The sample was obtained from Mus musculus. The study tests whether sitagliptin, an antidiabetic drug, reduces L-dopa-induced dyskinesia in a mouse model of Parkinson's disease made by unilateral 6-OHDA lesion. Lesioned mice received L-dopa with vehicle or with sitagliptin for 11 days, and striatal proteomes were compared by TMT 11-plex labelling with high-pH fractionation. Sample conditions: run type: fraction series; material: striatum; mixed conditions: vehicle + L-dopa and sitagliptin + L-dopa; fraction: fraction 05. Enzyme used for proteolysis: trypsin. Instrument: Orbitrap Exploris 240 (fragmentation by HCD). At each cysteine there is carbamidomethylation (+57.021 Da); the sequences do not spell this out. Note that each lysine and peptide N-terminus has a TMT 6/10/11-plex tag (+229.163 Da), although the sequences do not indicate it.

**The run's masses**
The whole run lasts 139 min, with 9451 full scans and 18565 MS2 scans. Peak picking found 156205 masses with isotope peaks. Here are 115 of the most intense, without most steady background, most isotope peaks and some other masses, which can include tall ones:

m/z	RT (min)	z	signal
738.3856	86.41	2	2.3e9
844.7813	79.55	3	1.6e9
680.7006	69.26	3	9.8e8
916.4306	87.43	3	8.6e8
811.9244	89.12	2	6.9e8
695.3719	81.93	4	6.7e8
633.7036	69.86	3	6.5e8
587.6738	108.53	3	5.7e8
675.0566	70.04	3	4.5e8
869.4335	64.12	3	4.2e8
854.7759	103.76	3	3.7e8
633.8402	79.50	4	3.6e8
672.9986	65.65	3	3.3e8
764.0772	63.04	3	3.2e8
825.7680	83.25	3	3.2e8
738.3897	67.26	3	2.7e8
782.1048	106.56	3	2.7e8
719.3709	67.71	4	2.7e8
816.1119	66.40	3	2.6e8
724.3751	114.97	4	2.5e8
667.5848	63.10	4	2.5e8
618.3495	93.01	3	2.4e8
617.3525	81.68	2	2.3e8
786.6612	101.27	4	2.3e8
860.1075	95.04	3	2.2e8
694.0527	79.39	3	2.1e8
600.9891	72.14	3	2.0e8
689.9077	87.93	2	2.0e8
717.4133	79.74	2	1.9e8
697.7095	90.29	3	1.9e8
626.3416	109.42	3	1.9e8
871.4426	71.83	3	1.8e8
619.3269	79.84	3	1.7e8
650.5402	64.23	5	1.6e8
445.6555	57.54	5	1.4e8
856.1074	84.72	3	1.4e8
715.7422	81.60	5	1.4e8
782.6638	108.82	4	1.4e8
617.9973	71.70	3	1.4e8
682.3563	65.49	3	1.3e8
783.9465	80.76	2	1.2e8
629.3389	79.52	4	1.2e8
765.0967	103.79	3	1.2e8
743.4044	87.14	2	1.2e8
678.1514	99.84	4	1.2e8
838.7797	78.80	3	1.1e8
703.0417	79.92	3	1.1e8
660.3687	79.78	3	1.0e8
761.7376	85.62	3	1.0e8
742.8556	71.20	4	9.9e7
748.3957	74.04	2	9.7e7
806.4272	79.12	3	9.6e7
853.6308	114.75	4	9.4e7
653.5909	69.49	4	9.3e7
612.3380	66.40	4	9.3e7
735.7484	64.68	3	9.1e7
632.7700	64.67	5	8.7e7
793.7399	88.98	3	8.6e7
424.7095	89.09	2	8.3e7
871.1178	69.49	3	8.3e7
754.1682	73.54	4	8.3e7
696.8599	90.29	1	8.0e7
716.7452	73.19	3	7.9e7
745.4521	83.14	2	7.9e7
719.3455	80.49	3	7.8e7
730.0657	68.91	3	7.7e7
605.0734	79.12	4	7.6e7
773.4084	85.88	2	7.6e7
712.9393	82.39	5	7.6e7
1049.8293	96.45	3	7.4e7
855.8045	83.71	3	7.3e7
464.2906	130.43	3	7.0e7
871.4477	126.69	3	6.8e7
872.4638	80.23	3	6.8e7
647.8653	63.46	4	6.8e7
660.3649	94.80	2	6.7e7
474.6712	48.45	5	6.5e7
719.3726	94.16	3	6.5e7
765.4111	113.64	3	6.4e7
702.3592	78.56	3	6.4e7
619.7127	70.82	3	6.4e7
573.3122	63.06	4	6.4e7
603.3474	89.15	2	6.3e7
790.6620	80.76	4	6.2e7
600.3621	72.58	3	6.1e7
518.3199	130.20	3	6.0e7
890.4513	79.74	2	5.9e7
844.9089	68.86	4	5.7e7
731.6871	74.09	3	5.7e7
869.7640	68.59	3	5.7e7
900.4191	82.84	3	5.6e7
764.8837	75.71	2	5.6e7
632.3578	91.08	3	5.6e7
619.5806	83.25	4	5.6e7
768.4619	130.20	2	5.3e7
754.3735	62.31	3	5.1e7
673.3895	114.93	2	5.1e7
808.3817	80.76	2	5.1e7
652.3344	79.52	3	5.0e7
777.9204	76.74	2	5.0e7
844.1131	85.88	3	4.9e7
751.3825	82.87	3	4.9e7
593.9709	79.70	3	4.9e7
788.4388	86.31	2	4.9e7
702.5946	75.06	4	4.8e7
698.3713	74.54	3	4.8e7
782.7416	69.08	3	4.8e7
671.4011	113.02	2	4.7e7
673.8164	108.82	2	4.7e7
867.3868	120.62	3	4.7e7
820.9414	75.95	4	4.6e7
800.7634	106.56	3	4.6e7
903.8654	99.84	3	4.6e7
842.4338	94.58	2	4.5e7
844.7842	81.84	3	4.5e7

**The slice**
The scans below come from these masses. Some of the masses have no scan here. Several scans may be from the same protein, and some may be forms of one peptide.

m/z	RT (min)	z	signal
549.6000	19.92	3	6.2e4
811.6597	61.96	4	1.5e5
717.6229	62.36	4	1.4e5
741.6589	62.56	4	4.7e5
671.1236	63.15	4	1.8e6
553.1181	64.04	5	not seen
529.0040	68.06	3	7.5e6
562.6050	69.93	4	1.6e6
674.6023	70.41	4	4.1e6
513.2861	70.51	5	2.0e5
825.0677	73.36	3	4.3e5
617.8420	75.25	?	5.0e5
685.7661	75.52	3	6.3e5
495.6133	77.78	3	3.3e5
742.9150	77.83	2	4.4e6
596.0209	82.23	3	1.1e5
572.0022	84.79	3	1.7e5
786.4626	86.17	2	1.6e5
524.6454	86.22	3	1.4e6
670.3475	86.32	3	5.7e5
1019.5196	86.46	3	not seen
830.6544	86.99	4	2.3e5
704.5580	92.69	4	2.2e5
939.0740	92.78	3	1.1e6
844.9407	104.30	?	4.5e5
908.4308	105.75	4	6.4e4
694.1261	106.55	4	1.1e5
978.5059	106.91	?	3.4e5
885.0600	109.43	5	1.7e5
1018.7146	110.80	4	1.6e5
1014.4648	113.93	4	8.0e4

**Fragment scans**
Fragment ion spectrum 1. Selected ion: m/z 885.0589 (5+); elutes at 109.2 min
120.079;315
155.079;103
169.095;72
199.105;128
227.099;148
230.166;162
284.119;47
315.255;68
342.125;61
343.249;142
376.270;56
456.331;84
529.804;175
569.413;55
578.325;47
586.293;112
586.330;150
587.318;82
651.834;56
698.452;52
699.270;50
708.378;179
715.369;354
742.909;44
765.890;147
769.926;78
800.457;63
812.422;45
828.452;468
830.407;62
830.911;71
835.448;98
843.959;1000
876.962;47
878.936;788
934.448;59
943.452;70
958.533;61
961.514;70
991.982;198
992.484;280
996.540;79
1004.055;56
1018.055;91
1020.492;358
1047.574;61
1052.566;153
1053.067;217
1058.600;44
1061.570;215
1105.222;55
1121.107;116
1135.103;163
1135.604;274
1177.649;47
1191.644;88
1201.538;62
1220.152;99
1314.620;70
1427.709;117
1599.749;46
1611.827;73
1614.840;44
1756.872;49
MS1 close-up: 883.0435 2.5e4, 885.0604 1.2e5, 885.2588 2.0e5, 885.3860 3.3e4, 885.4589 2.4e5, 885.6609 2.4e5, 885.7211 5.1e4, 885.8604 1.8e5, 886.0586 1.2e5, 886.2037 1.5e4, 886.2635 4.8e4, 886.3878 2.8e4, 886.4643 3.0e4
Labelled peaks:
376.270 y1 +K
1058.600 y6
529.804 y6(2+)
587.318 y7(2+) +D
651.834 y8(2+) +E
708.378 y9(2+) +L
765.890 y10(2+) +D
830.407 y11(2+) +E
1756.872 y12 +P
878.936 y12(2+)
586.293 y12(3+)
943.452 y13(2+) +E
991.982 y14(2+) +P
1020.492 y15(2+) +G
343.249 b1 +I
586.330 b3 +QD
715.369 b4 +E
828.452 b5 +I
996.540 b7 +PA
769.926 b12(2+)
961.514 b16(2+)
1018.055 b17(2+) +L
1061.570 b18(2+) +S
1135.103 b19(2+) +F
1191.644 b20(2+) +L
1220.152 b21(2+) +G
934.448 y13-H2O(2+)
1052.566 b18-H2O(2+)
1053.067 b18-NH3(2+)
315.255 a1
800.457 a5
155.079 internal GP
169.095 internal PA
199.105 internal PE-CO
227.099 internal PE
284.119 internal GPE
342.125 internal PED
699.270 internal PEDLED
120.079 imm. F
230.166 intact tag
830.911 y11(2+) M+1
992.484 y14(2+) M+1
1135.604 b19(2+) M+1
Rank 1: IQDEIPALSVSRPQTGLSFLGPEPEDLEDLYSRYK 0.99

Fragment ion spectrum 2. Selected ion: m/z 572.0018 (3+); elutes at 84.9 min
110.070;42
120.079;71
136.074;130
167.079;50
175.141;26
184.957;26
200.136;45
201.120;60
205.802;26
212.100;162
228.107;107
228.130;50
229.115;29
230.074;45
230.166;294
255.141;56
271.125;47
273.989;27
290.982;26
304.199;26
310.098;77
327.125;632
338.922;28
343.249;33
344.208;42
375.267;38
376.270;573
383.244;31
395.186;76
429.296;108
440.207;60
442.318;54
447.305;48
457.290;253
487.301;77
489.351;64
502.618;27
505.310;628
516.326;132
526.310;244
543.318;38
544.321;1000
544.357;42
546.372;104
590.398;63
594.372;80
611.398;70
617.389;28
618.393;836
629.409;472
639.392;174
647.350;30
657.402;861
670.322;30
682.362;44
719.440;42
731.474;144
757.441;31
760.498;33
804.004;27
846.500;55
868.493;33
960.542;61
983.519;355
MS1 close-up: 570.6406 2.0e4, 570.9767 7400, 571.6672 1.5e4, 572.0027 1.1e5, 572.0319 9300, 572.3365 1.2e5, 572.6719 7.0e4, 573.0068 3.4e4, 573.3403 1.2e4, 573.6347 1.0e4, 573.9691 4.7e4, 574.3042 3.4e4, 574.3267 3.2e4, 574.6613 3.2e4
Labelled peaks:
376.270 y1 +K
505.310 y2 +E
618.393 y3 +L
731.474 y4 +I
846.500 y5 +D
960.542 y6 +N
344.208 b2 +GG
457.290 b3 +L
544.321 b4 +S
657.402 b5 +L
868.493 b7 +PN
983.519 b8 +D
487.301 y2-H2O
526.310 b4-H2O
639.392 b5-H2O
429.296 a3
516.326 a4
629.409 a5
201.120 internal LS
212.100 internal PN
229.115 internal DI
230.074 internal ND
327.125 internal PND
440.207 internal LPND
230.166 intact tag
Rank 1: GGLSLPNDILEK 0.99

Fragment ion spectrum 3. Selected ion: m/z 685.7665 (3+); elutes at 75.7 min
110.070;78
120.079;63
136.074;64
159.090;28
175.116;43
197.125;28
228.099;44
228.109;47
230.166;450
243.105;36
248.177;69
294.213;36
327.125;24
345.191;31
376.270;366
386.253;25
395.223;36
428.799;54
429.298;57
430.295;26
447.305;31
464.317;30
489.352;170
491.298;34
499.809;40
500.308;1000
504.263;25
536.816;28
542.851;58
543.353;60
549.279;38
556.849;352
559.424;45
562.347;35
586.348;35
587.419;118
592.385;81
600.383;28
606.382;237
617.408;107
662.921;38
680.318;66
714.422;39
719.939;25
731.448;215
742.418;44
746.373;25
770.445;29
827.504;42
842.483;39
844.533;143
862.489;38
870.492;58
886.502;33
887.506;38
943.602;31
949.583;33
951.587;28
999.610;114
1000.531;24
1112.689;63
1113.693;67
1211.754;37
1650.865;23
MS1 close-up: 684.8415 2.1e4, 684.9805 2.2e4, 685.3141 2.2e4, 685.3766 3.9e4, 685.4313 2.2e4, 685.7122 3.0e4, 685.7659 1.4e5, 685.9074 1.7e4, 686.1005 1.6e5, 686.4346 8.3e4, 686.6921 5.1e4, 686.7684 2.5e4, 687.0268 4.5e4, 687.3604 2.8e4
Labelled peaks:
376.270 y1 +K
489.352 y2 +L
617.408 y3 +Q
731.448 y4 +N
844.533 y5 +I
943.602 y6 +V
587.419 b1 +K
294.213 b1(2+)
999.610 b5
500.308 b5(2+)
1112.689 b6 +L
556.849 b6(2+)
1211.754 b7 +V
606.382 b7(2+)
662.921 b8(2+) +I
719.939 b9(2+) +N
600.383 y3-NH3
714.422 y4-NH3
827.504 y5-NH3
491.298 b5-H2O(2+)
559.424 a1
243.105 internal NQ
230.166 intact tag
1113.693 b6 M+1
Rank 1: KPTVDLVINQLK 0.99

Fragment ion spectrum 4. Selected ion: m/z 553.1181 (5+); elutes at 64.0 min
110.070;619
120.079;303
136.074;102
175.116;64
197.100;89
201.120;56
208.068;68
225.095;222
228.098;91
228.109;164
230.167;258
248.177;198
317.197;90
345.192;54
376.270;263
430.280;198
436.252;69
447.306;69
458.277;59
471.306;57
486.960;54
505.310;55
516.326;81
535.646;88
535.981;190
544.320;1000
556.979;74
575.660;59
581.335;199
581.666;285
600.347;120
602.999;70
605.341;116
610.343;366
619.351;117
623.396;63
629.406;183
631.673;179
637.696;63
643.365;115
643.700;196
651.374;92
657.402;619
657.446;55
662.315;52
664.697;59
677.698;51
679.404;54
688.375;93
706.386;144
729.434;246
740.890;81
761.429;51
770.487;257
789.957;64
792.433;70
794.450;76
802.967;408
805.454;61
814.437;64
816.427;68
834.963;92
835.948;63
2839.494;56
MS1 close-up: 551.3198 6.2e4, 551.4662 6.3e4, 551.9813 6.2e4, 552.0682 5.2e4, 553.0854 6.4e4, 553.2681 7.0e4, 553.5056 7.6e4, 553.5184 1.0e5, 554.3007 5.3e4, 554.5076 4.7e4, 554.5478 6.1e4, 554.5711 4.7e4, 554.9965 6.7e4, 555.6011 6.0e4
Labelled peaks:
376.270 y1 +K
623.396 y6(2+)
761.429 y8(2+) +M(ox)E
834.963 y9(2+) +F
556.979 y9(3+)
631.673 y11(3+) +SH
664.697 y12(3+) +V
317.197 b1 +S
430.280 b2 +L
544.320 b3 +N
657.402 b4 +L
770.487 b5 +L
679.404 y7-NH3(2+)
729.434 y8-CH4SO(2+)
802.967 y9-CH4SO(2+)
516.326 a3
629.406 a4
197.100 internal SH-CO
225.095 internal SH
110.070 imm. H
120.079 imm. F
230.167 intact tag
Rank 1: SLNLLVSHFM(ox)ENERLKK 0.99

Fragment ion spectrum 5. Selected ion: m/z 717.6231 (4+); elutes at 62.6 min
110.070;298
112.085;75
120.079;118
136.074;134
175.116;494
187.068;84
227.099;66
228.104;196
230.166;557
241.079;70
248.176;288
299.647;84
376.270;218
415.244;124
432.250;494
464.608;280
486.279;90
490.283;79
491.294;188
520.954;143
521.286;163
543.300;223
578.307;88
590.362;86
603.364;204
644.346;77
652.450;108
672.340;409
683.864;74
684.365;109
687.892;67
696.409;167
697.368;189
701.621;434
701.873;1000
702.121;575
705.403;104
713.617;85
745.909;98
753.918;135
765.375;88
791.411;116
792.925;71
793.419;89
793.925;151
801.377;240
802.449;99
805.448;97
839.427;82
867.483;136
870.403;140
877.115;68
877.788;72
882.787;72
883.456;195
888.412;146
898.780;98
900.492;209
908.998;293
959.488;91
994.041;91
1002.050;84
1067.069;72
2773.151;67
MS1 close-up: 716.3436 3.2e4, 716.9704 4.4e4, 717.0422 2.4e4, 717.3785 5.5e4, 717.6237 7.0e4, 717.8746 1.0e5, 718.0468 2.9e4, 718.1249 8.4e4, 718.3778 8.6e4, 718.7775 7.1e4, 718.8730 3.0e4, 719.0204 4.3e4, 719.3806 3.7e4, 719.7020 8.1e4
Labelled peaks:
175.116 y1 +R
432.250 y4 +GSI
765.375 y7 +FAD
696.409 y10(2+) +KLR
464.608 y10(3+)
753.918 y11(2+) +D
867.483 y13(2+) +NL
415.244 b2 +AN
486.279 b3 +A
543.300 b4 +G
672.340 b5 +E
801.377 b6 +E
888.412 b7 +S
687.892 y10-NH3(2+)
870.403 b7-H2O
644.346 a5
701.621 p-CH4SO(4+)
112.085 imm. R-NH3
120.079 imm. F
230.166 intact tag
701.873 p-CH4SO(4+) M+1
702.121 p-CH4SO(4+) M+2
Rank 1: ANAGEESVM(ox)NLDKLRFADGSIR 0.99

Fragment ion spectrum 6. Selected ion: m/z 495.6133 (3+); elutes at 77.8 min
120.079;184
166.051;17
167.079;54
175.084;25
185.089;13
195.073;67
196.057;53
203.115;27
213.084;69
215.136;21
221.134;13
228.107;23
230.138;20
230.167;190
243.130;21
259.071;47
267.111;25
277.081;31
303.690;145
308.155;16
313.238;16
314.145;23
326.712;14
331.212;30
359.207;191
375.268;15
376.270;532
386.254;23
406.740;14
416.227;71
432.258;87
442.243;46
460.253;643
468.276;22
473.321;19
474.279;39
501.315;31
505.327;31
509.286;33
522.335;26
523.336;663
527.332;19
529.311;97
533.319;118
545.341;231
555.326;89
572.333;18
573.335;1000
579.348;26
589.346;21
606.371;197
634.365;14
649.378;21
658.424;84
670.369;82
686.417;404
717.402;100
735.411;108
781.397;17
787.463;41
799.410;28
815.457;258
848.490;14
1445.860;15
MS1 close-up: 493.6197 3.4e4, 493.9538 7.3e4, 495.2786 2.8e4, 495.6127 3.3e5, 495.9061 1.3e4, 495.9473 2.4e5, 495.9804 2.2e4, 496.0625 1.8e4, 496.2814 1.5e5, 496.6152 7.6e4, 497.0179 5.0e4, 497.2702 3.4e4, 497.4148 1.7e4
Labelled peaks:
376.270 y1 +K
523.336 y2 +F
670.369 y3 +M(ox)
799.410 y4 +E
359.207 b1 +E
460.253 b2 +T
573.335 b3 +L
686.417 b4 +L
815.457 b5 +E
505.327 y2-H2O
606.371 y3-CH4SO
735.411 y4-CH4SO
781.397 y4-H2O
848.490 y5-CH4SO
442.243 b2-H2O
555.326 b3-H2O
331.212 a1
432.258 a2
545.341 a3
658.424 a4
787.463 a5
474.279 p-CH4SO(3+)
215.136 internal TL
243.130 internal LE
259.071 internal EM(ox)-H2O
277.081 internal EM(ox)
120.079 imm. F
230.167 intact tag
Rank 1: ETLLEM(ox)FK 0.99

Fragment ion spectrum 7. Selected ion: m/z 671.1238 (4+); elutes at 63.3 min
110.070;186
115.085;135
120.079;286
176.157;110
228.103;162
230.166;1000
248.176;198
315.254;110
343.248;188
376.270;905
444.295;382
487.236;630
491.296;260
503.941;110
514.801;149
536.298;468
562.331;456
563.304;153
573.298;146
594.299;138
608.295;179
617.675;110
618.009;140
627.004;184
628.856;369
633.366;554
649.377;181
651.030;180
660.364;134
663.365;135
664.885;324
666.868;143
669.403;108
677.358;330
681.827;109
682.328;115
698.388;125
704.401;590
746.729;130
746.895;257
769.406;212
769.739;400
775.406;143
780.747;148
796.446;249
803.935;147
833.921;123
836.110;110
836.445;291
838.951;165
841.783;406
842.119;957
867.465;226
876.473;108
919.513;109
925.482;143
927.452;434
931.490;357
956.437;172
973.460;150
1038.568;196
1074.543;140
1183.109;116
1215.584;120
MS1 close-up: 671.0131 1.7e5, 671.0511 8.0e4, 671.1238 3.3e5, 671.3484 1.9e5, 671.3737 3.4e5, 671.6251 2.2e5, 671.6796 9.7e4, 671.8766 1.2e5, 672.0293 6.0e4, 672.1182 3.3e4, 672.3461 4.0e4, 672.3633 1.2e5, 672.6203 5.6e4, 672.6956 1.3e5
Labelled peaks:
376.270 y1 +K
491.296 y2 +N(deam)
562.331 y3 +A
633.366 y4 +A
704.401 y5 +A
664.885 y11(2+)
836.445 y14(2+) +DLD
746.729 y19(3+)
343.248 b1 +L
444.295 b2 +T
669.403 b4 +PQ
563.304 b8(2+)
677.358 b10(2+) +LD
503.941 b11(3+) +R
627.004 b15(3+)
769.406 b20(3+)
746.895 b11-NH3(2+)
838.951 b13-NH3(2+)
867.465 b14-NH3(2+)
931.490 b15-NH3(2+)
315.254 a1
666.868 p-NH3(4+)
230.166 intact tag
769.739 b20(3+) M+1
Rank 1: LTPQGQRDLDRIAGQVAAAN(deam)K 0.99

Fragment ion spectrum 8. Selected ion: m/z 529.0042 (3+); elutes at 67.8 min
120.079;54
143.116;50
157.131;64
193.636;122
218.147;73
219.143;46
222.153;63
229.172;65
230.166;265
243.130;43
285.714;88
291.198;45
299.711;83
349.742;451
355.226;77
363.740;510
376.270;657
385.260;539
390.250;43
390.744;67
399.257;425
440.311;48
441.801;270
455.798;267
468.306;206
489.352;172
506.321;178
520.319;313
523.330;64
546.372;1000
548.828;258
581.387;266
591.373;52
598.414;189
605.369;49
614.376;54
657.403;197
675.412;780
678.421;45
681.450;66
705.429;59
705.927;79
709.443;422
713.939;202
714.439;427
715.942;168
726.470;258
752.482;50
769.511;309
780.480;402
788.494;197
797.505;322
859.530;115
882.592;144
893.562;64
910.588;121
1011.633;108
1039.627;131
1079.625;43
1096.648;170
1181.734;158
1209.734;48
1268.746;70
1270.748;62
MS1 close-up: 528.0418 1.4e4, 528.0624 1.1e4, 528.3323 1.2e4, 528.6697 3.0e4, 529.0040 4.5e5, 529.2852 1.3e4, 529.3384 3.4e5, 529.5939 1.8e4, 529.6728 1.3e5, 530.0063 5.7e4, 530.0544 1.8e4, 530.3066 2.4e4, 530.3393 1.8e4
Labelled peaks:
376.270 y1 +K
489.352 y2 +L
546.372 y3 +G
675.412 y4 +E
788.494 y5 +L
859.530 y6 +A
193.636 b1(2+) +R
598.414 b3 +VL
299.711 b3(2+)
726.470 b4 +Q
363.740 b4(2+)
797.505 b5 +A
399.257 b5(2+)
910.588 b6 +L
455.798 b6(2+)
1039.627 b7 +E
520.319 b7(2+)
1096.648 b8 +G
548.828 b8(2+)
1209.734 b9 +L
605.369 b9(2+)
657.403 y4-H2O
1181.734 y9-H2O
468.306 b2-NH3
581.387 b3-NH3
291.198 b3-NH3(2+)
709.443 b4-NH3
355.226 b4-NH3(2+)
780.480 b5-NH3
390.250 b5-H2O(2+)
390.744 b5-NH3(2+)
893.562 b6-NH3
1079.625 b8-NH3
769.511 a5
882.592 a6
1011.633 a7
523.330 p-NH3(3+)
243.130 internal LE
230.166 intact tag
Rank 1: RVLQALEGLK 0.99

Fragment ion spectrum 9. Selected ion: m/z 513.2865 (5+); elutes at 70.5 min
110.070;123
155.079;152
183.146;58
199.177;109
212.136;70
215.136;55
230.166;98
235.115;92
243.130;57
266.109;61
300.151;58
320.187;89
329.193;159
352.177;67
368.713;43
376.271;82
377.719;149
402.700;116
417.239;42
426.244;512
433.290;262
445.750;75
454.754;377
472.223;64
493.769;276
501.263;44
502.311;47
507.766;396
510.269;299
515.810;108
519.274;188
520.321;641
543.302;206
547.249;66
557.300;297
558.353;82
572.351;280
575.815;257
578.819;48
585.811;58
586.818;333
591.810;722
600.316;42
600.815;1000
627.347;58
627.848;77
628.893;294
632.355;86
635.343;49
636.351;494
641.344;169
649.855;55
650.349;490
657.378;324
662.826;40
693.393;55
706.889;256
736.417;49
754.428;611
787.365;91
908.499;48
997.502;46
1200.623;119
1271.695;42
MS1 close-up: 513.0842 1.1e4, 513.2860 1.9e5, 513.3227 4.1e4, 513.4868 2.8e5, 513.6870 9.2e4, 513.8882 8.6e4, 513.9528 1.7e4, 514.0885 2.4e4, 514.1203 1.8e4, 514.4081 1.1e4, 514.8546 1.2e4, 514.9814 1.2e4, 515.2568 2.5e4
Labelled peaks:
376.271 y1 +K
433.290 y2 +G
520.321 y3 +S
657.378 y4 +H
329.193 y4(2+)
754.428 y5 +P
377.719 y5(2+)
426.244 y6(2+) +P
908.499 y7 +G
454.754 y7(2+)
519.274 y8(2+) +E
575.815 y9(2+) +L
632.355 y10(2+) +L
649.855 b10(2+)
502.311 y3-H2O
320.187 y4-H2O(2+)
736.417 y5-H2O
368.713 y5-H2O(2+)
417.239 y6-H2O(2+)
445.750 y7-H2O(2+)
510.269 y8-H2O(2+)
591.810 b9-NH3(2+)
641.344 b10-NH3(2+)
155.079 internal GP
215.136 internal LE-CO
235.115 internal PH
243.130 internal LE
300.151 internal LEG
110.070 imm. H
230.166 intact tag
Rank 1: NSDRTPLVSVLLEGPPHSGK at M+1 0.90

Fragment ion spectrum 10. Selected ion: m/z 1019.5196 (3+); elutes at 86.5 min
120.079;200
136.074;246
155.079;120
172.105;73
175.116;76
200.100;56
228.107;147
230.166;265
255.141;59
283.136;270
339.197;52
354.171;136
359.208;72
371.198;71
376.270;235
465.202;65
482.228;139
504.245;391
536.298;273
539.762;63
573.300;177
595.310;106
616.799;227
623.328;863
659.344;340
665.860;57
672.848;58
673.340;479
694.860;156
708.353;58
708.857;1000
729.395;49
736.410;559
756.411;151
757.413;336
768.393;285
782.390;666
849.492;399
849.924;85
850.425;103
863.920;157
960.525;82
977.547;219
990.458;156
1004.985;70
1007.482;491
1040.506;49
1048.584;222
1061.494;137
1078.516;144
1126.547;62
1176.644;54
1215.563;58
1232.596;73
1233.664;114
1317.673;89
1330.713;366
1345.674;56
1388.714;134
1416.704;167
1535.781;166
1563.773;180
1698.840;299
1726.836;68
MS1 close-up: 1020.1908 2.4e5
Labelled peaks:
376.270 y1 +K
536.298 y2 +C
623.328 y3 +S
736.410 y4 +L
849.492 y5 +L
977.547 y6 +Q
1048.584 y7 +A
1176.644 y8 +Q
1233.664 y9 +G
1330.713 y10 +P
665.860 y10(2+)
359.208 b1 +E
573.300 b3 +VD
729.395 b4 +R
1007.482 b6 +YD
504.245 b6(2+)
1078.516 b7 +A
539.762 b7(2+)
1232.596 b9 +PG
616.799 b9(2+)
1345.674 b10 +I
673.340 b10(2+)
1416.704 b11 +A
708.857 b11(2+)
1563.773 b12 +F
782.390 b12(2+)
1726.836 b13 +Y
863.920 b13(2+)
1004.985 b16(2+) +PGQ
1040.506 b17(2+) +A
960.525 y6-NH3
990.458 b6-NH3
1061.494 b7-NH3
1215.563 b9-NH3
1317.673 a10
1388.714 a11
1535.781 a12
1698.840 a13
155.079 internal PG
172.105 internal QA-CO
200.100 internal QA
283.136 internal PGQ
339.197 internal APGI
354.171 internal PGQA
371.198 internal VDR
465.202 internal FYPG
482.228 internal PGQAQ
595.310 internal PGQAQL
120.079 imm. F
136.074 imm. Y
230.166 intact tag
Rank 1: EVDRYDAPGIAFYPGQAQLLSCK 0.99

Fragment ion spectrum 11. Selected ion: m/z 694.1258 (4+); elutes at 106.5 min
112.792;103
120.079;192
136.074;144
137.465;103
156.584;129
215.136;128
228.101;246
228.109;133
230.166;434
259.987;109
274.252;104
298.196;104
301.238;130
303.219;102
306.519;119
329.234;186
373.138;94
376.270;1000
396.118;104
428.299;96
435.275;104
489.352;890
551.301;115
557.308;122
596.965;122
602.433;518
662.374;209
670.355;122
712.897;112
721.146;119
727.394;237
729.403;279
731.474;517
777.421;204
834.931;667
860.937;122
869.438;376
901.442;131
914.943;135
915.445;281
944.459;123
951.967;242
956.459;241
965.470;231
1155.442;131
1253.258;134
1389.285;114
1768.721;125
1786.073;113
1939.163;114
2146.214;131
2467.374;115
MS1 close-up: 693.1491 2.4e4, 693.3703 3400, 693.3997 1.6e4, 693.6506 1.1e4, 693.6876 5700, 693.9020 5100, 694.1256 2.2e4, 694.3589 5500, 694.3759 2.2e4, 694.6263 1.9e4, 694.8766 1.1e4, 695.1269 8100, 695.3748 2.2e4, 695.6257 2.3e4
Labelled peaks:
376.270 y1 +K
489.352 y2 +L
602.433 y3 +L
731.474 y4 +E
329.234 b1 +V
428.299 b2 +V
729.403 b4 +WD
557.308 b7(2+) +LDR
662.374 b9(2+) +PL
777.421 b11(2+) +ET
834.931 b12(2+) +D
914.943 b13(2+) +C
965.470 b14(2+) +T
956.459 b14-H2O(2+)
301.238 a1
215.136 internal TL
230.166 intact tag
915.445 b13(2+) M+1
Rank 1: VVWDLDRPLETDCTLELLK 0.99

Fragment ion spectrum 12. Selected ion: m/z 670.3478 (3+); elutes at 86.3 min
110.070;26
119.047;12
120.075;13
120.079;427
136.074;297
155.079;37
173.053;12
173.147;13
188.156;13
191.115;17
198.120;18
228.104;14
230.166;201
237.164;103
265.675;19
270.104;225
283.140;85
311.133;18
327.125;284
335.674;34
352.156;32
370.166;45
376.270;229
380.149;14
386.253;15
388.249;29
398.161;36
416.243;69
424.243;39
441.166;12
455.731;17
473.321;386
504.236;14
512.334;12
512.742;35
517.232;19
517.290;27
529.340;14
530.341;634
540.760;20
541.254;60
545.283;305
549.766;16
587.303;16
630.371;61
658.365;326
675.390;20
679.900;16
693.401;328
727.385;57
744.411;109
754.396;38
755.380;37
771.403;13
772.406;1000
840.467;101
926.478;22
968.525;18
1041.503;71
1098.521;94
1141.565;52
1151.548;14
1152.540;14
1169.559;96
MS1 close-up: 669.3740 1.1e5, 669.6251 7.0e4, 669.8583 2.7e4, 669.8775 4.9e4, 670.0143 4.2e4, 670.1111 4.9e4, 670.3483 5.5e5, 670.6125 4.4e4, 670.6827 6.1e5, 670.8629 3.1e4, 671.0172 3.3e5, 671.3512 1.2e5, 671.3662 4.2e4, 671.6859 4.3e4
Labelled peaks:
376.270 y1 +K
473.321 y2 +P
237.164 y2(2+)
530.341 y3 +G
265.675 y3(2+)
693.401 y4 +Y
840.467 y5 +F
968.525 y7 +GA
416.243 b1 +W
545.283 b2 +E
658.365 b3 +L
772.406 b4 +N
926.478 b6 +PG
1041.503 b7 +D
1098.521 b8 +G
1169.559 b9 +A
512.334 y3-H2O
675.390 y4-H2O
754.396 b4-H2O
755.380 b4-NH3
1151.548 b9-H2O
1152.540 b9-NH3
388.249 a1
517.290 a2
630.371 a3
744.411 a4
1141.565 a9
155.079 internal PG
173.053 internal GD
270.104 internal PGD
283.140 internal FY-CO
311.133 internal FY
327.125 internal PGDG
398.161 internal PGDGA
120.079 imm. F
136.074 imm. Y
230.166 intact tag
Rank 1: WELNPGDGAFYGPK 0.99

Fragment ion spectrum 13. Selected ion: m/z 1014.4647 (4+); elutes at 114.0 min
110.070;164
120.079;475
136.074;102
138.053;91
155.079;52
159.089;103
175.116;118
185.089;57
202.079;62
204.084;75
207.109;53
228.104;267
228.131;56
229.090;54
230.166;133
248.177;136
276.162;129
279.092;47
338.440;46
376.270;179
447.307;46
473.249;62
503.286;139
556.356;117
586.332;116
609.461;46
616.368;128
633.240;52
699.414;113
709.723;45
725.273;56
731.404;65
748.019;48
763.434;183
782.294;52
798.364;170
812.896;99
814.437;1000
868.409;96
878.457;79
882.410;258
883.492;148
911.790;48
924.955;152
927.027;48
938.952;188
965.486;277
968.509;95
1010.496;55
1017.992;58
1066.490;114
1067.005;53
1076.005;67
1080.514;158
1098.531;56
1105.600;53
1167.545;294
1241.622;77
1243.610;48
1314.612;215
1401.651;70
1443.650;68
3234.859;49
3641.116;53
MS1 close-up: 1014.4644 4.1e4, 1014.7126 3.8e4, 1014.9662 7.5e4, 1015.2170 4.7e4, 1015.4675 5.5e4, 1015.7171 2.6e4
Labelled peaks:
175.116 y1 +R
276.162 y2 +T
503.286 y4 +NI
616.368 y5 +L
763.434 y6 +F
878.457 y7 +D
965.486 y8 +S
1080.514 y9 +D
1167.545 y10 +S
1314.612 y11 +F
1443.650 y12 +E
473.249 b2 +EN
586.332 b3 +L
699.414 b4 +L
814.437 b5 +D
968.509 b7 +PG
1241.622 b10 +MAA
1401.651 b11 +C
798.364 b13(2+) +HG
882.410 b15(2+) +PA
938.952 b16(2+) +L
1066.490 b18-H2O(2+)
155.079 internal PG
202.079 internal NS
228.131 internal NL
229.090 internal NN
110.070 imm. H
120.079 imm. F
159.089 imm. W
230.166 intact tag
Rank 1: ENLLDPGMAACHGPALWSFNNSEFSDSDFLNITR 0.99

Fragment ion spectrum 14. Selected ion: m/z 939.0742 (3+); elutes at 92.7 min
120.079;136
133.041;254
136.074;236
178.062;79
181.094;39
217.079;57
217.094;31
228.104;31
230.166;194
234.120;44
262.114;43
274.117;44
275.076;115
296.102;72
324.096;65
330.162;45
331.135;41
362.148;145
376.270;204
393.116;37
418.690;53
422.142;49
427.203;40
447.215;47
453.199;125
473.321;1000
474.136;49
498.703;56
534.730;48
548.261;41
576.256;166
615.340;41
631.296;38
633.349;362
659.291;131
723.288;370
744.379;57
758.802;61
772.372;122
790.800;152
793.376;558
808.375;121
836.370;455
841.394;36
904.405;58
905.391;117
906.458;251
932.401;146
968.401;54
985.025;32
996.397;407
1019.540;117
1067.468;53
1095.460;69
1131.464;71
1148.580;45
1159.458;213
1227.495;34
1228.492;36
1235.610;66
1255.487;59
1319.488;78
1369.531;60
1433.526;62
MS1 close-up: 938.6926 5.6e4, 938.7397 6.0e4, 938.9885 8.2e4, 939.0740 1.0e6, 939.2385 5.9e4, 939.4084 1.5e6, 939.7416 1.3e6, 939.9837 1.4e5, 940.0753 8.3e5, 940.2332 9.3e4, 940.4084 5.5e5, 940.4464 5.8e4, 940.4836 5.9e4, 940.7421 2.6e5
Labelled peaks:
376.270 y1 +K
473.321 y2 +P
633.349 y3 +C
793.376 y4 +C
906.458 y5 +L
1019.540 y6 +L
1148.580 y7 +E
1235.610 y8 +S
447.215 b2 +GC
576.256 b3 +E
723.288 b4 +M(ox)
836.370 b5 +I
996.397 b6 +C
1159.458 b7 +Y
1319.488 b8 +C
1433.526 b9 +N
615.340 y3-H2O
659.291 b4-CH4SO
772.372 b5-CH4SO
932.401 b6-CH4SO
1095.460 b7-CH4SO
1255.487 b8-CH4SO
1369.531 b9-CH4SO
548.261 a3
808.375 a5
968.401 a6
1131.464 a7
217.079 internal SE
234.120 internal NF-CO
262.114 internal NF
274.117 internal IC
275.076 internal CN
296.102 internal CY-CO
324.096 internal CY
330.162 internal SEL
422.142 internal CNF
120.079 imm. F
133.041 imm. C(cam)
136.074 imm. Y
230.166 intact tag
Rank 1: GCEM(ox)ICYCNFSELLCCPK 0.99

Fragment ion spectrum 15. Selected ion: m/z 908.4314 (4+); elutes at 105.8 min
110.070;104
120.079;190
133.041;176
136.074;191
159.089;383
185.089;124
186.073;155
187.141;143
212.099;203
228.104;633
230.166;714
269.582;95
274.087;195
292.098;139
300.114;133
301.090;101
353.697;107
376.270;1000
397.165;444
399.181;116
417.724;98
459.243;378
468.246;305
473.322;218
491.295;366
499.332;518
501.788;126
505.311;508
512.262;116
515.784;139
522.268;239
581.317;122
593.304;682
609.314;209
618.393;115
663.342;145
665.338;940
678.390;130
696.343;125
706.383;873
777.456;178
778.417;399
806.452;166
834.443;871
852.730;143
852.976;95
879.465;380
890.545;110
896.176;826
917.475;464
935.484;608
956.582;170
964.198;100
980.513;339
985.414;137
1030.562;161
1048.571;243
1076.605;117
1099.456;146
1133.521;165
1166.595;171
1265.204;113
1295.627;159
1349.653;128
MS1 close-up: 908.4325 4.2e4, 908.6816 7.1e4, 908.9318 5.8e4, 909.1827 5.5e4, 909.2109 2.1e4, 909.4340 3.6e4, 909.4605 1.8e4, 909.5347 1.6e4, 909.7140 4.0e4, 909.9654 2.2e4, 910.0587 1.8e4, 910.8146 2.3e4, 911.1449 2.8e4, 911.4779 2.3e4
Labelled peaks:
376.270 y1 +K
505.311 y2 +E
665.338 y3 +C
778.417 y4 +L
879.465 y5 +T
980.513 y6 +T
1166.595 y7 +W
522.268 b2 +YE
593.304 b3 +A
706.383 b4 +L
834.443 b5 +Q
935.484 b6 +T
1048.571 b7 +L
1295.627 b9 +CS
917.475 b6-H2O
1030.562 b7-H2O
678.390 a4
806.452 a5
300.114 internal PSD
397.165 internal PPSD
399.181 internal PSDV
512.262 internal PSDVL
609.314 internal PPSDVL
133.041 imm. C(cam)
136.074 imm. Y
159.089 imm. W
230.166 intact tag
Rank 1: YEALQTLCSAPPSDVLSCENWTTLCEK 0.90

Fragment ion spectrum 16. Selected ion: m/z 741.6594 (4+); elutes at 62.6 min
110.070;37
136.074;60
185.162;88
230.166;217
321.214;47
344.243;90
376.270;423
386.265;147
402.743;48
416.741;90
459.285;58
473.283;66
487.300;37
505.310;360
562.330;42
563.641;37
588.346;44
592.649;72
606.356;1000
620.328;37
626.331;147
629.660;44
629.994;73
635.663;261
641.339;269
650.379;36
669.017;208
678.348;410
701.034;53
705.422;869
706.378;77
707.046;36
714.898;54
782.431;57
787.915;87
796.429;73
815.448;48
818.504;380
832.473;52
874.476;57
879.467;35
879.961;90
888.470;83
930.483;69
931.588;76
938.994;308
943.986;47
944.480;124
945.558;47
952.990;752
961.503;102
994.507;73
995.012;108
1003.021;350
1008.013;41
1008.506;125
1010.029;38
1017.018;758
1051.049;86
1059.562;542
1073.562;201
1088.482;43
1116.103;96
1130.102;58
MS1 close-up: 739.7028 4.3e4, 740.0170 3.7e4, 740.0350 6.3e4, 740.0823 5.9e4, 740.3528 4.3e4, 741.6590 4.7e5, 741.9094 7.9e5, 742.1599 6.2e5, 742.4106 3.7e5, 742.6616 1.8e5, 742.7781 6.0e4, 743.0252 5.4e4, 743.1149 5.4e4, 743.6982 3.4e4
Labelled peaks:
376.270 y1 +K
505.310 y2 +E
606.356 y3 +T
705.422 y4 +V
818.504 y5 +I
931.588 y6 +I
961.503 y14(2+)
641.339 y14(3+)
1010.029 y15(2+) +P
386.265 b1 +R
832.473 b5
416.741 b5(2+)
945.558 b6 +L
473.283 b6(2+)
650.379 b9(2+) +PTR
714.898 b10(2+) +E
796.429 b11(2+) +Y
563.641 b12(3+) +P
888.470 b13(2+) +S
592.649 b13(3+)
952.990 b14(2+) +E
635.663 b14(3+)
1017.018 b15(2+) +Q
678.348 b15(3+)
1073.562 b16(2+) +I
1130.102 b17(2+) +I
487.300 y2-H2O
588.346 y3-H2O
815.448 b5-NH3
787.915 b11-NH3(2+)
879.467 b13-H2O(2+)
879.961 b13-NH3(2+)
943.986 b14-H2O(2+)
944.480 b14-NH3(2+)
1008.013 b15-H2O(2+)
1008.506 b15-NH3(2+)
136.074 imm. Y
230.166 intact tag
Rank 1: RPSVYLPTREYPSEQIIVTEK 0.99

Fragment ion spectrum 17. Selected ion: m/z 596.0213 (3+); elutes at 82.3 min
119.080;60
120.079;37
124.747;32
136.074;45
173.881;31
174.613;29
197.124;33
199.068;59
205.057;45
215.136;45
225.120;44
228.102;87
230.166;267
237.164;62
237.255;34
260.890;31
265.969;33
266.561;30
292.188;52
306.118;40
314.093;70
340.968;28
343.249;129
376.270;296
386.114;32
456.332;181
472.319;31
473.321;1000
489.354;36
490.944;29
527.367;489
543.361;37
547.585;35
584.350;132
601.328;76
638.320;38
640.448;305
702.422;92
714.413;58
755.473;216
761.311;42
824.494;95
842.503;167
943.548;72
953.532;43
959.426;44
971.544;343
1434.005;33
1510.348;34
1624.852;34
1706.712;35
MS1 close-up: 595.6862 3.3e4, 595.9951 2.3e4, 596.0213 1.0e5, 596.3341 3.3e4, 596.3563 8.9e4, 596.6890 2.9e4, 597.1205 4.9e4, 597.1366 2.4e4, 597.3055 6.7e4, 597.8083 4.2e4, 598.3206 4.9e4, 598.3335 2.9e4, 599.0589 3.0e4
Labelled peaks:
376.270 y1 +K
473.321 y2 +P
237.164 y2(2+)
702.422 y4 +TQ
343.249 b1 +I
456.332 b2 +I
527.367 b3 +A
640.448 b4 +I
755.473 b5 +N(deam)
842.503 b6 +S
971.544 b7 +E
584.350 y3-NH3
824.494 b6-H2O
953.532 b7-H2O
943.548 a7
197.124 internal LT-H2O
215.136 internal LT
230.166 intact tag
Rank 1: IIAIN(deam)SELTQPK 0.99

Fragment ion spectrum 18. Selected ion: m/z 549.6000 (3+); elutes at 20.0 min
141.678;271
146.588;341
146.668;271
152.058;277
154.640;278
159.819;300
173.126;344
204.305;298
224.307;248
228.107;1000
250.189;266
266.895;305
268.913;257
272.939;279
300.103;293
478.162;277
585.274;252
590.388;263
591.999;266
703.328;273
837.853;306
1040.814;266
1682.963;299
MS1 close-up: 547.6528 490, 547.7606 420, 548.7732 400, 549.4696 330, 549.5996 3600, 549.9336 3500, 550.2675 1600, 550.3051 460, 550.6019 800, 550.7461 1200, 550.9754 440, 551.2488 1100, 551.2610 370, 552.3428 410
Labelled peaks:
585.274 b7(2+)
Rank 1: EWVLDCHRM(ox)R 0.50

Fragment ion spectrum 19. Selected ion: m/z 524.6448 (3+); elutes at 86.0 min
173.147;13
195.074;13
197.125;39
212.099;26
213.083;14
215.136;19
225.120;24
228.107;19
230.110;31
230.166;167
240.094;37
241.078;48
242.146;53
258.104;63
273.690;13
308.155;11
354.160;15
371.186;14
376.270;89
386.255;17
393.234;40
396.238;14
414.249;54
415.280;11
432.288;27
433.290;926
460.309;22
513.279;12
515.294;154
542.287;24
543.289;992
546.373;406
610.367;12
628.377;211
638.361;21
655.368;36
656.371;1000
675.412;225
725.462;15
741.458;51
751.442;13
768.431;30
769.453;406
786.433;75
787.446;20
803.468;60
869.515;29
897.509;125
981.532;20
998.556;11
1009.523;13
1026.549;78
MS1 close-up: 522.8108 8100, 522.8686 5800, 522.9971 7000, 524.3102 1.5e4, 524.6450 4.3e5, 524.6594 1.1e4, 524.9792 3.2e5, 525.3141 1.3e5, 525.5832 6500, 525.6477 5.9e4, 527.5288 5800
Labelled peaks:
376.270 y1 +K
433.290 y2 +G
546.373 y3 +L
273.690 y3(2+)
675.412 y4 +E
803.468 y5 +Q
415.280 y2-H2O
393.234 y5-H2O(2+)
655.368 b5-NH3
230.110 internal QE-CO
240.094 internal QE-H2O
258.104 internal QE
371.186 internal QEL
230.166 intact tag
Rank 1: GARTGPQELGK 0.90

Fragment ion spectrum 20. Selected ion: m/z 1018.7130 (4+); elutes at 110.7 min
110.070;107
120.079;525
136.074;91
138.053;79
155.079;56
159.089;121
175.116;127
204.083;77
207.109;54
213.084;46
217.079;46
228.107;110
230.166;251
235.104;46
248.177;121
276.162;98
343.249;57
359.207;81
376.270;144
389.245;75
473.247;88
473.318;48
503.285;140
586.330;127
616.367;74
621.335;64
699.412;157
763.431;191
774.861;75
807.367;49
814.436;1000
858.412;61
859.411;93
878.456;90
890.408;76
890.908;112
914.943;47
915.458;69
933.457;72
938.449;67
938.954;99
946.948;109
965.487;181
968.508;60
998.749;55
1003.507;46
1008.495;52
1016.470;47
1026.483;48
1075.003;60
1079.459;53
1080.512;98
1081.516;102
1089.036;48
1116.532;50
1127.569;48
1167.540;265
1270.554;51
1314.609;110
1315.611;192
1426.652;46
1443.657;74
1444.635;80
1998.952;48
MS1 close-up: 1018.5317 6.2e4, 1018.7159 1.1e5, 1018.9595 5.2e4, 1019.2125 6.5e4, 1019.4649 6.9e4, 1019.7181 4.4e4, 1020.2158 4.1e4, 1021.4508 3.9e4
Labelled peaks:
175.116 y1 +R
276.162 y2 +T
389.245 y3 +I
503.285 y4 +N
616.367 y5 +L
763.431 y6 +F
878.456 y7 +D
965.487 y8 +S
1080.512 y9 +D
1167.540 y10 +S
1314.609 y11 +F
1443.657 y12 +E
359.207 b1 +E
473.247 b2 +N
586.330 b3 +L
699.412 b4 +L
814.436 b5 +D
968.508 b7 +PG
890.408 b15(2+)
946.948 b16(2+) +L
155.079 internal PG
207.109 internal SF-CO
213.084 internal DP
217.079 internal SE
235.104 internal SF
110.070 imm. H
120.079 imm. F
159.089 imm. W
230.166 intact tag
890.908 b15(2+) M+1
1081.516 y9 M+1
1315.611 y11 M+1
Rank 1: ENLLDPGM(ox)AACHGPALWSFNNSEFSDSDFLNITR at M+1 0.85

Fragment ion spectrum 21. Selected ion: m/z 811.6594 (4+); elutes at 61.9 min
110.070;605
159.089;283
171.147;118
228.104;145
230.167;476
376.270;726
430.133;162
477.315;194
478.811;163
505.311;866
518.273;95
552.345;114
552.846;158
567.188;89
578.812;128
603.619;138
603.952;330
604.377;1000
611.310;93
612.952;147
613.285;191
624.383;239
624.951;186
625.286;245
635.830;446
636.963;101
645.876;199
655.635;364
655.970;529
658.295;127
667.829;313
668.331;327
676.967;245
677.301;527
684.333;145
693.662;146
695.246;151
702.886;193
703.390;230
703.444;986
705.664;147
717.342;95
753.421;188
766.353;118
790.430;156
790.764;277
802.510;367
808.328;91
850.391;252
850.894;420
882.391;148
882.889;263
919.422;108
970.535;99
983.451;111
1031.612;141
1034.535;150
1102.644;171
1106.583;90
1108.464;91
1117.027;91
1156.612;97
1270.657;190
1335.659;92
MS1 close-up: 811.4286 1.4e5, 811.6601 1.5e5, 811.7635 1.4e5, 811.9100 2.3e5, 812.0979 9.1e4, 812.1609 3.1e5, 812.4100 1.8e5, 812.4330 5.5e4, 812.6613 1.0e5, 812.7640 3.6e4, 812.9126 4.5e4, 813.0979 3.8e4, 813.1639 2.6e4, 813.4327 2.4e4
Labelled peaks:
376.270 y1 +K
505.311 y2 +E
604.377 y3 +V
703.444 y4 +V
802.510 y5 +V
1031.612 y7 +TQ
1102.644 y8 +A
1034.535 b7
667.829 b9(2+) +WN
882.391 b13(2+)
676.967 b16(3+) +HAG
970.535 b7-CH4SO
1156.612 b8-CH4SO
1270.657 b9-CH4SO
430.133 internal PGCD
567.188 internal PGCDH
110.070 imm. H
159.089 imm. W
230.167 intact tag
668.331 b9(2+) M+1
677.301 b16(3+) M+1
882.889 b13(2+) M+1
Rank 1: M(ox)RGETTLWNPGCDHAGIATQVVVEK 0.90

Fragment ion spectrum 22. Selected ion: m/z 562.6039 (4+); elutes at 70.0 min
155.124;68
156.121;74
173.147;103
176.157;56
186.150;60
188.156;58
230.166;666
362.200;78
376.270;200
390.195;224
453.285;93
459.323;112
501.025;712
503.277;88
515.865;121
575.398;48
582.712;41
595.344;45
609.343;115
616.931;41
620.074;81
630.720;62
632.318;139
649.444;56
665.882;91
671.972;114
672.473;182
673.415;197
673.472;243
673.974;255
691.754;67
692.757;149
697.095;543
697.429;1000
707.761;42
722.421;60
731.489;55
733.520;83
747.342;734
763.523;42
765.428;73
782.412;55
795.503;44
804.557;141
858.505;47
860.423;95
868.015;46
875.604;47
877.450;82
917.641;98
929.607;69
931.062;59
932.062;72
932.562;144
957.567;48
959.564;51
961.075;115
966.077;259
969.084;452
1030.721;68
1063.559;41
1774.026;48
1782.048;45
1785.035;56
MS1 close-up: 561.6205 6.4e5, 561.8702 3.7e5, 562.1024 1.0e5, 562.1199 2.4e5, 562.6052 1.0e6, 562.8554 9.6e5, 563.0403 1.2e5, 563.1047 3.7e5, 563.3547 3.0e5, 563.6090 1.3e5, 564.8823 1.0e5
Labelled peaks:
376.270 y1 +K
733.520 y2 +K
804.557 y3 +A
917.641 y4 +L
459.323 y4(2+)
1030.721 y5 +L
515.865 y5(2+)
501.025 y7(3+) +LK
929.607 y10(2+) +IED
620.074 y10(3+)
390.195 b1 +C
503.277 b2 +I
632.318 b3 +E
747.342 b4 +D
860.423 b5 +L
609.343 b6(2+) +K
665.882 b7(2+) +L
722.421 b8(2+) +L
362.200 a1
230.166 intact tag
Rank 1: CIEDLKLLAKK 0.99

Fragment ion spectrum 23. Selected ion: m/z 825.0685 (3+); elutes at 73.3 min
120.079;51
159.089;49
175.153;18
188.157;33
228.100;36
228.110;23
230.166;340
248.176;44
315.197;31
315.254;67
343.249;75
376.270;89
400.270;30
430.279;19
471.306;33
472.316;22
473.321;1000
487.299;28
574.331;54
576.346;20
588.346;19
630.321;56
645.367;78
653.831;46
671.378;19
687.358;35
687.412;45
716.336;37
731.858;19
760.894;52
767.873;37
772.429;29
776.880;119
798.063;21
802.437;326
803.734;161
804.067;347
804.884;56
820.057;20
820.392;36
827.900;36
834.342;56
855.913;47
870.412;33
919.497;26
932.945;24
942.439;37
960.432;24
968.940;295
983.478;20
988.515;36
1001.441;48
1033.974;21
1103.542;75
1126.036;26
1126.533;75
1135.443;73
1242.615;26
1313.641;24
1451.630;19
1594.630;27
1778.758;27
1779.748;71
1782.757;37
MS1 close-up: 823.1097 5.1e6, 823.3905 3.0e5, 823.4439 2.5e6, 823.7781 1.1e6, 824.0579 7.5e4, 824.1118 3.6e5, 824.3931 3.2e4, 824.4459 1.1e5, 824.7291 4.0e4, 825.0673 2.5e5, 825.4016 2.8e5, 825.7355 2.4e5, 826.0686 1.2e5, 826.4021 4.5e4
Labelled peaks:
376.270 y1 +K
473.321 y2 +P
588.346 y3 +D
343.249 b1 +L
400.270 b2 +G
487.299 b3 +S
574.331 b4 +S
687.412 b5 +L
802.437 b6 +D
988.515 b7 +W
1103.542 b8 +D
630.321 b9(2+) +R
671.378 y4-CH4SO
772.429 y5-CH4SO
919.497 y6-CH4SO
1242.615 b9-NH3
1313.641 b10-NH3
315.254 a1
803.734 p-CH4SO(3+)
120.079 imm. F
159.089 imm. W
230.166 intact tag
804.067 p-CH4SO(3+) M+1
Rank 1: LGSSLDWDRACFTM(ox)DPK 0.99

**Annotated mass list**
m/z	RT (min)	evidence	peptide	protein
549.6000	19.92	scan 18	EWVLDCHRM(ox)R (only a guess)	Xrcc1, if the peptide is right
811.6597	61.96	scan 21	M(ox)RGETTLWNPGCDHAGIATQVVVEK	Vars1
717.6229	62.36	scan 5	ANAGEESVM(ox)NLDKLRFADGSIR	Sdha
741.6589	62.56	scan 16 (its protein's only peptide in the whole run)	RPSVYLPTREYPSEQIIVTEK	Dda1 (rests on one peptide)
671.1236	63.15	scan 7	LTPQGQRDLDRIAGQVAAAN(deam)K	Rps19
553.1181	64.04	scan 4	SLNLLVSHFM(ox)ENERLKK	Ngef
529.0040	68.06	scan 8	RVLQALEGLK	Rps19
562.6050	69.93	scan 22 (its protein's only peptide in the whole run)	CIEDLKLLAKK	Atp5pb (rests on one peptide)
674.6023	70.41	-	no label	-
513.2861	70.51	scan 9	NSDRTPLVSVLLEGPPHSGK at M+1	Nsf
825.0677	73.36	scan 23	LGSSLDWDRACFTM(ox)DPK	Vars1
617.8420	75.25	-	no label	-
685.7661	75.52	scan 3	KPTVDLVINQLK	Sacs
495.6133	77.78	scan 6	ETLLEM(ox)FK	Tars1
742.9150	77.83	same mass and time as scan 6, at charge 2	ETLLEM(ox)FK	Tars1
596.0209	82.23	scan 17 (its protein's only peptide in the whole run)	IIAIN(deam)SELTQPK	Far1 (rests on one peptide)
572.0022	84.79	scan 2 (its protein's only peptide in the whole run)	GGLSLPNDILEK	Akap6 (rests on one peptide)
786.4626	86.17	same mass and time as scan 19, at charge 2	GARTGPQELGK	Xrcc1
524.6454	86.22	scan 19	GARTGPQELGK	Xrcc1
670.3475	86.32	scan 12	WELNPGDGAFYGPK	Tars1
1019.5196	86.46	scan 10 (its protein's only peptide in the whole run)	EVDRYDAPGIAFYPGQAQLLSCK	Pacc1 (rests on one peptide)
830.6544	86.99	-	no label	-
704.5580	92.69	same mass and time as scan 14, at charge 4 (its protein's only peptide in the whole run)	GCEM(ox)ICYCNFSELLCCPK	Scrg1 (rests on one peptide)
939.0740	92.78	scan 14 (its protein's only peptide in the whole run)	GCEM(ox)ICYCNFSELLCCPK	Scrg1 (rests on one peptide)
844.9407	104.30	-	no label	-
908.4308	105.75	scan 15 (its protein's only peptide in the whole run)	YEALQTLCSAPPSDVLSCENWTTLCEK	Tbc1d32 (rests on one peptide)
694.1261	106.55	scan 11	VVWDLDRPLETDCTLELLK	Tars1
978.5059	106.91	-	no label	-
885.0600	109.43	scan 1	IQDEIPALSVSRPQTGLSFLGPEPEDLEDLYSRYK	Psmc4
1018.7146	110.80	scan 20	ENLLDPGM(ox)AACHGPALWSFNNSEFSDSDFLNITR at M+1	Sacs
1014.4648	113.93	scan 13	ENLLDPGMAACHGPALWSFNNSEFSDSDFLNITR	Sacs

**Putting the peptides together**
- Scans 3, 13 and 20: 2 peptides of Sacsin (Sacs, Q9JLC8). These scans cover residues 1509-1542 and 2289-2300 of its 4582 residues.
- Scans 6, 11 and 12: 3 peptides of Threonine--tRNA ligase 1, cytoplasmic (Tars1, Q9D0R2). These scans cover residues 124-142, 223-230 and 529-542 of its 722 residues.
- Scans 7 and 8: 2 peptides of Small ribosomal subunit protein eS19 (Rps19, Q9CZX8). These scans cover residues 102-111 and 123-143 of its 145 residues.
- Scans 21 and 23: 2 peptides of Valine--tRNA ligase (Vars1, Q9Z1Q9). These scans cover residues 369-393 and 433-449 of its 1263 residues.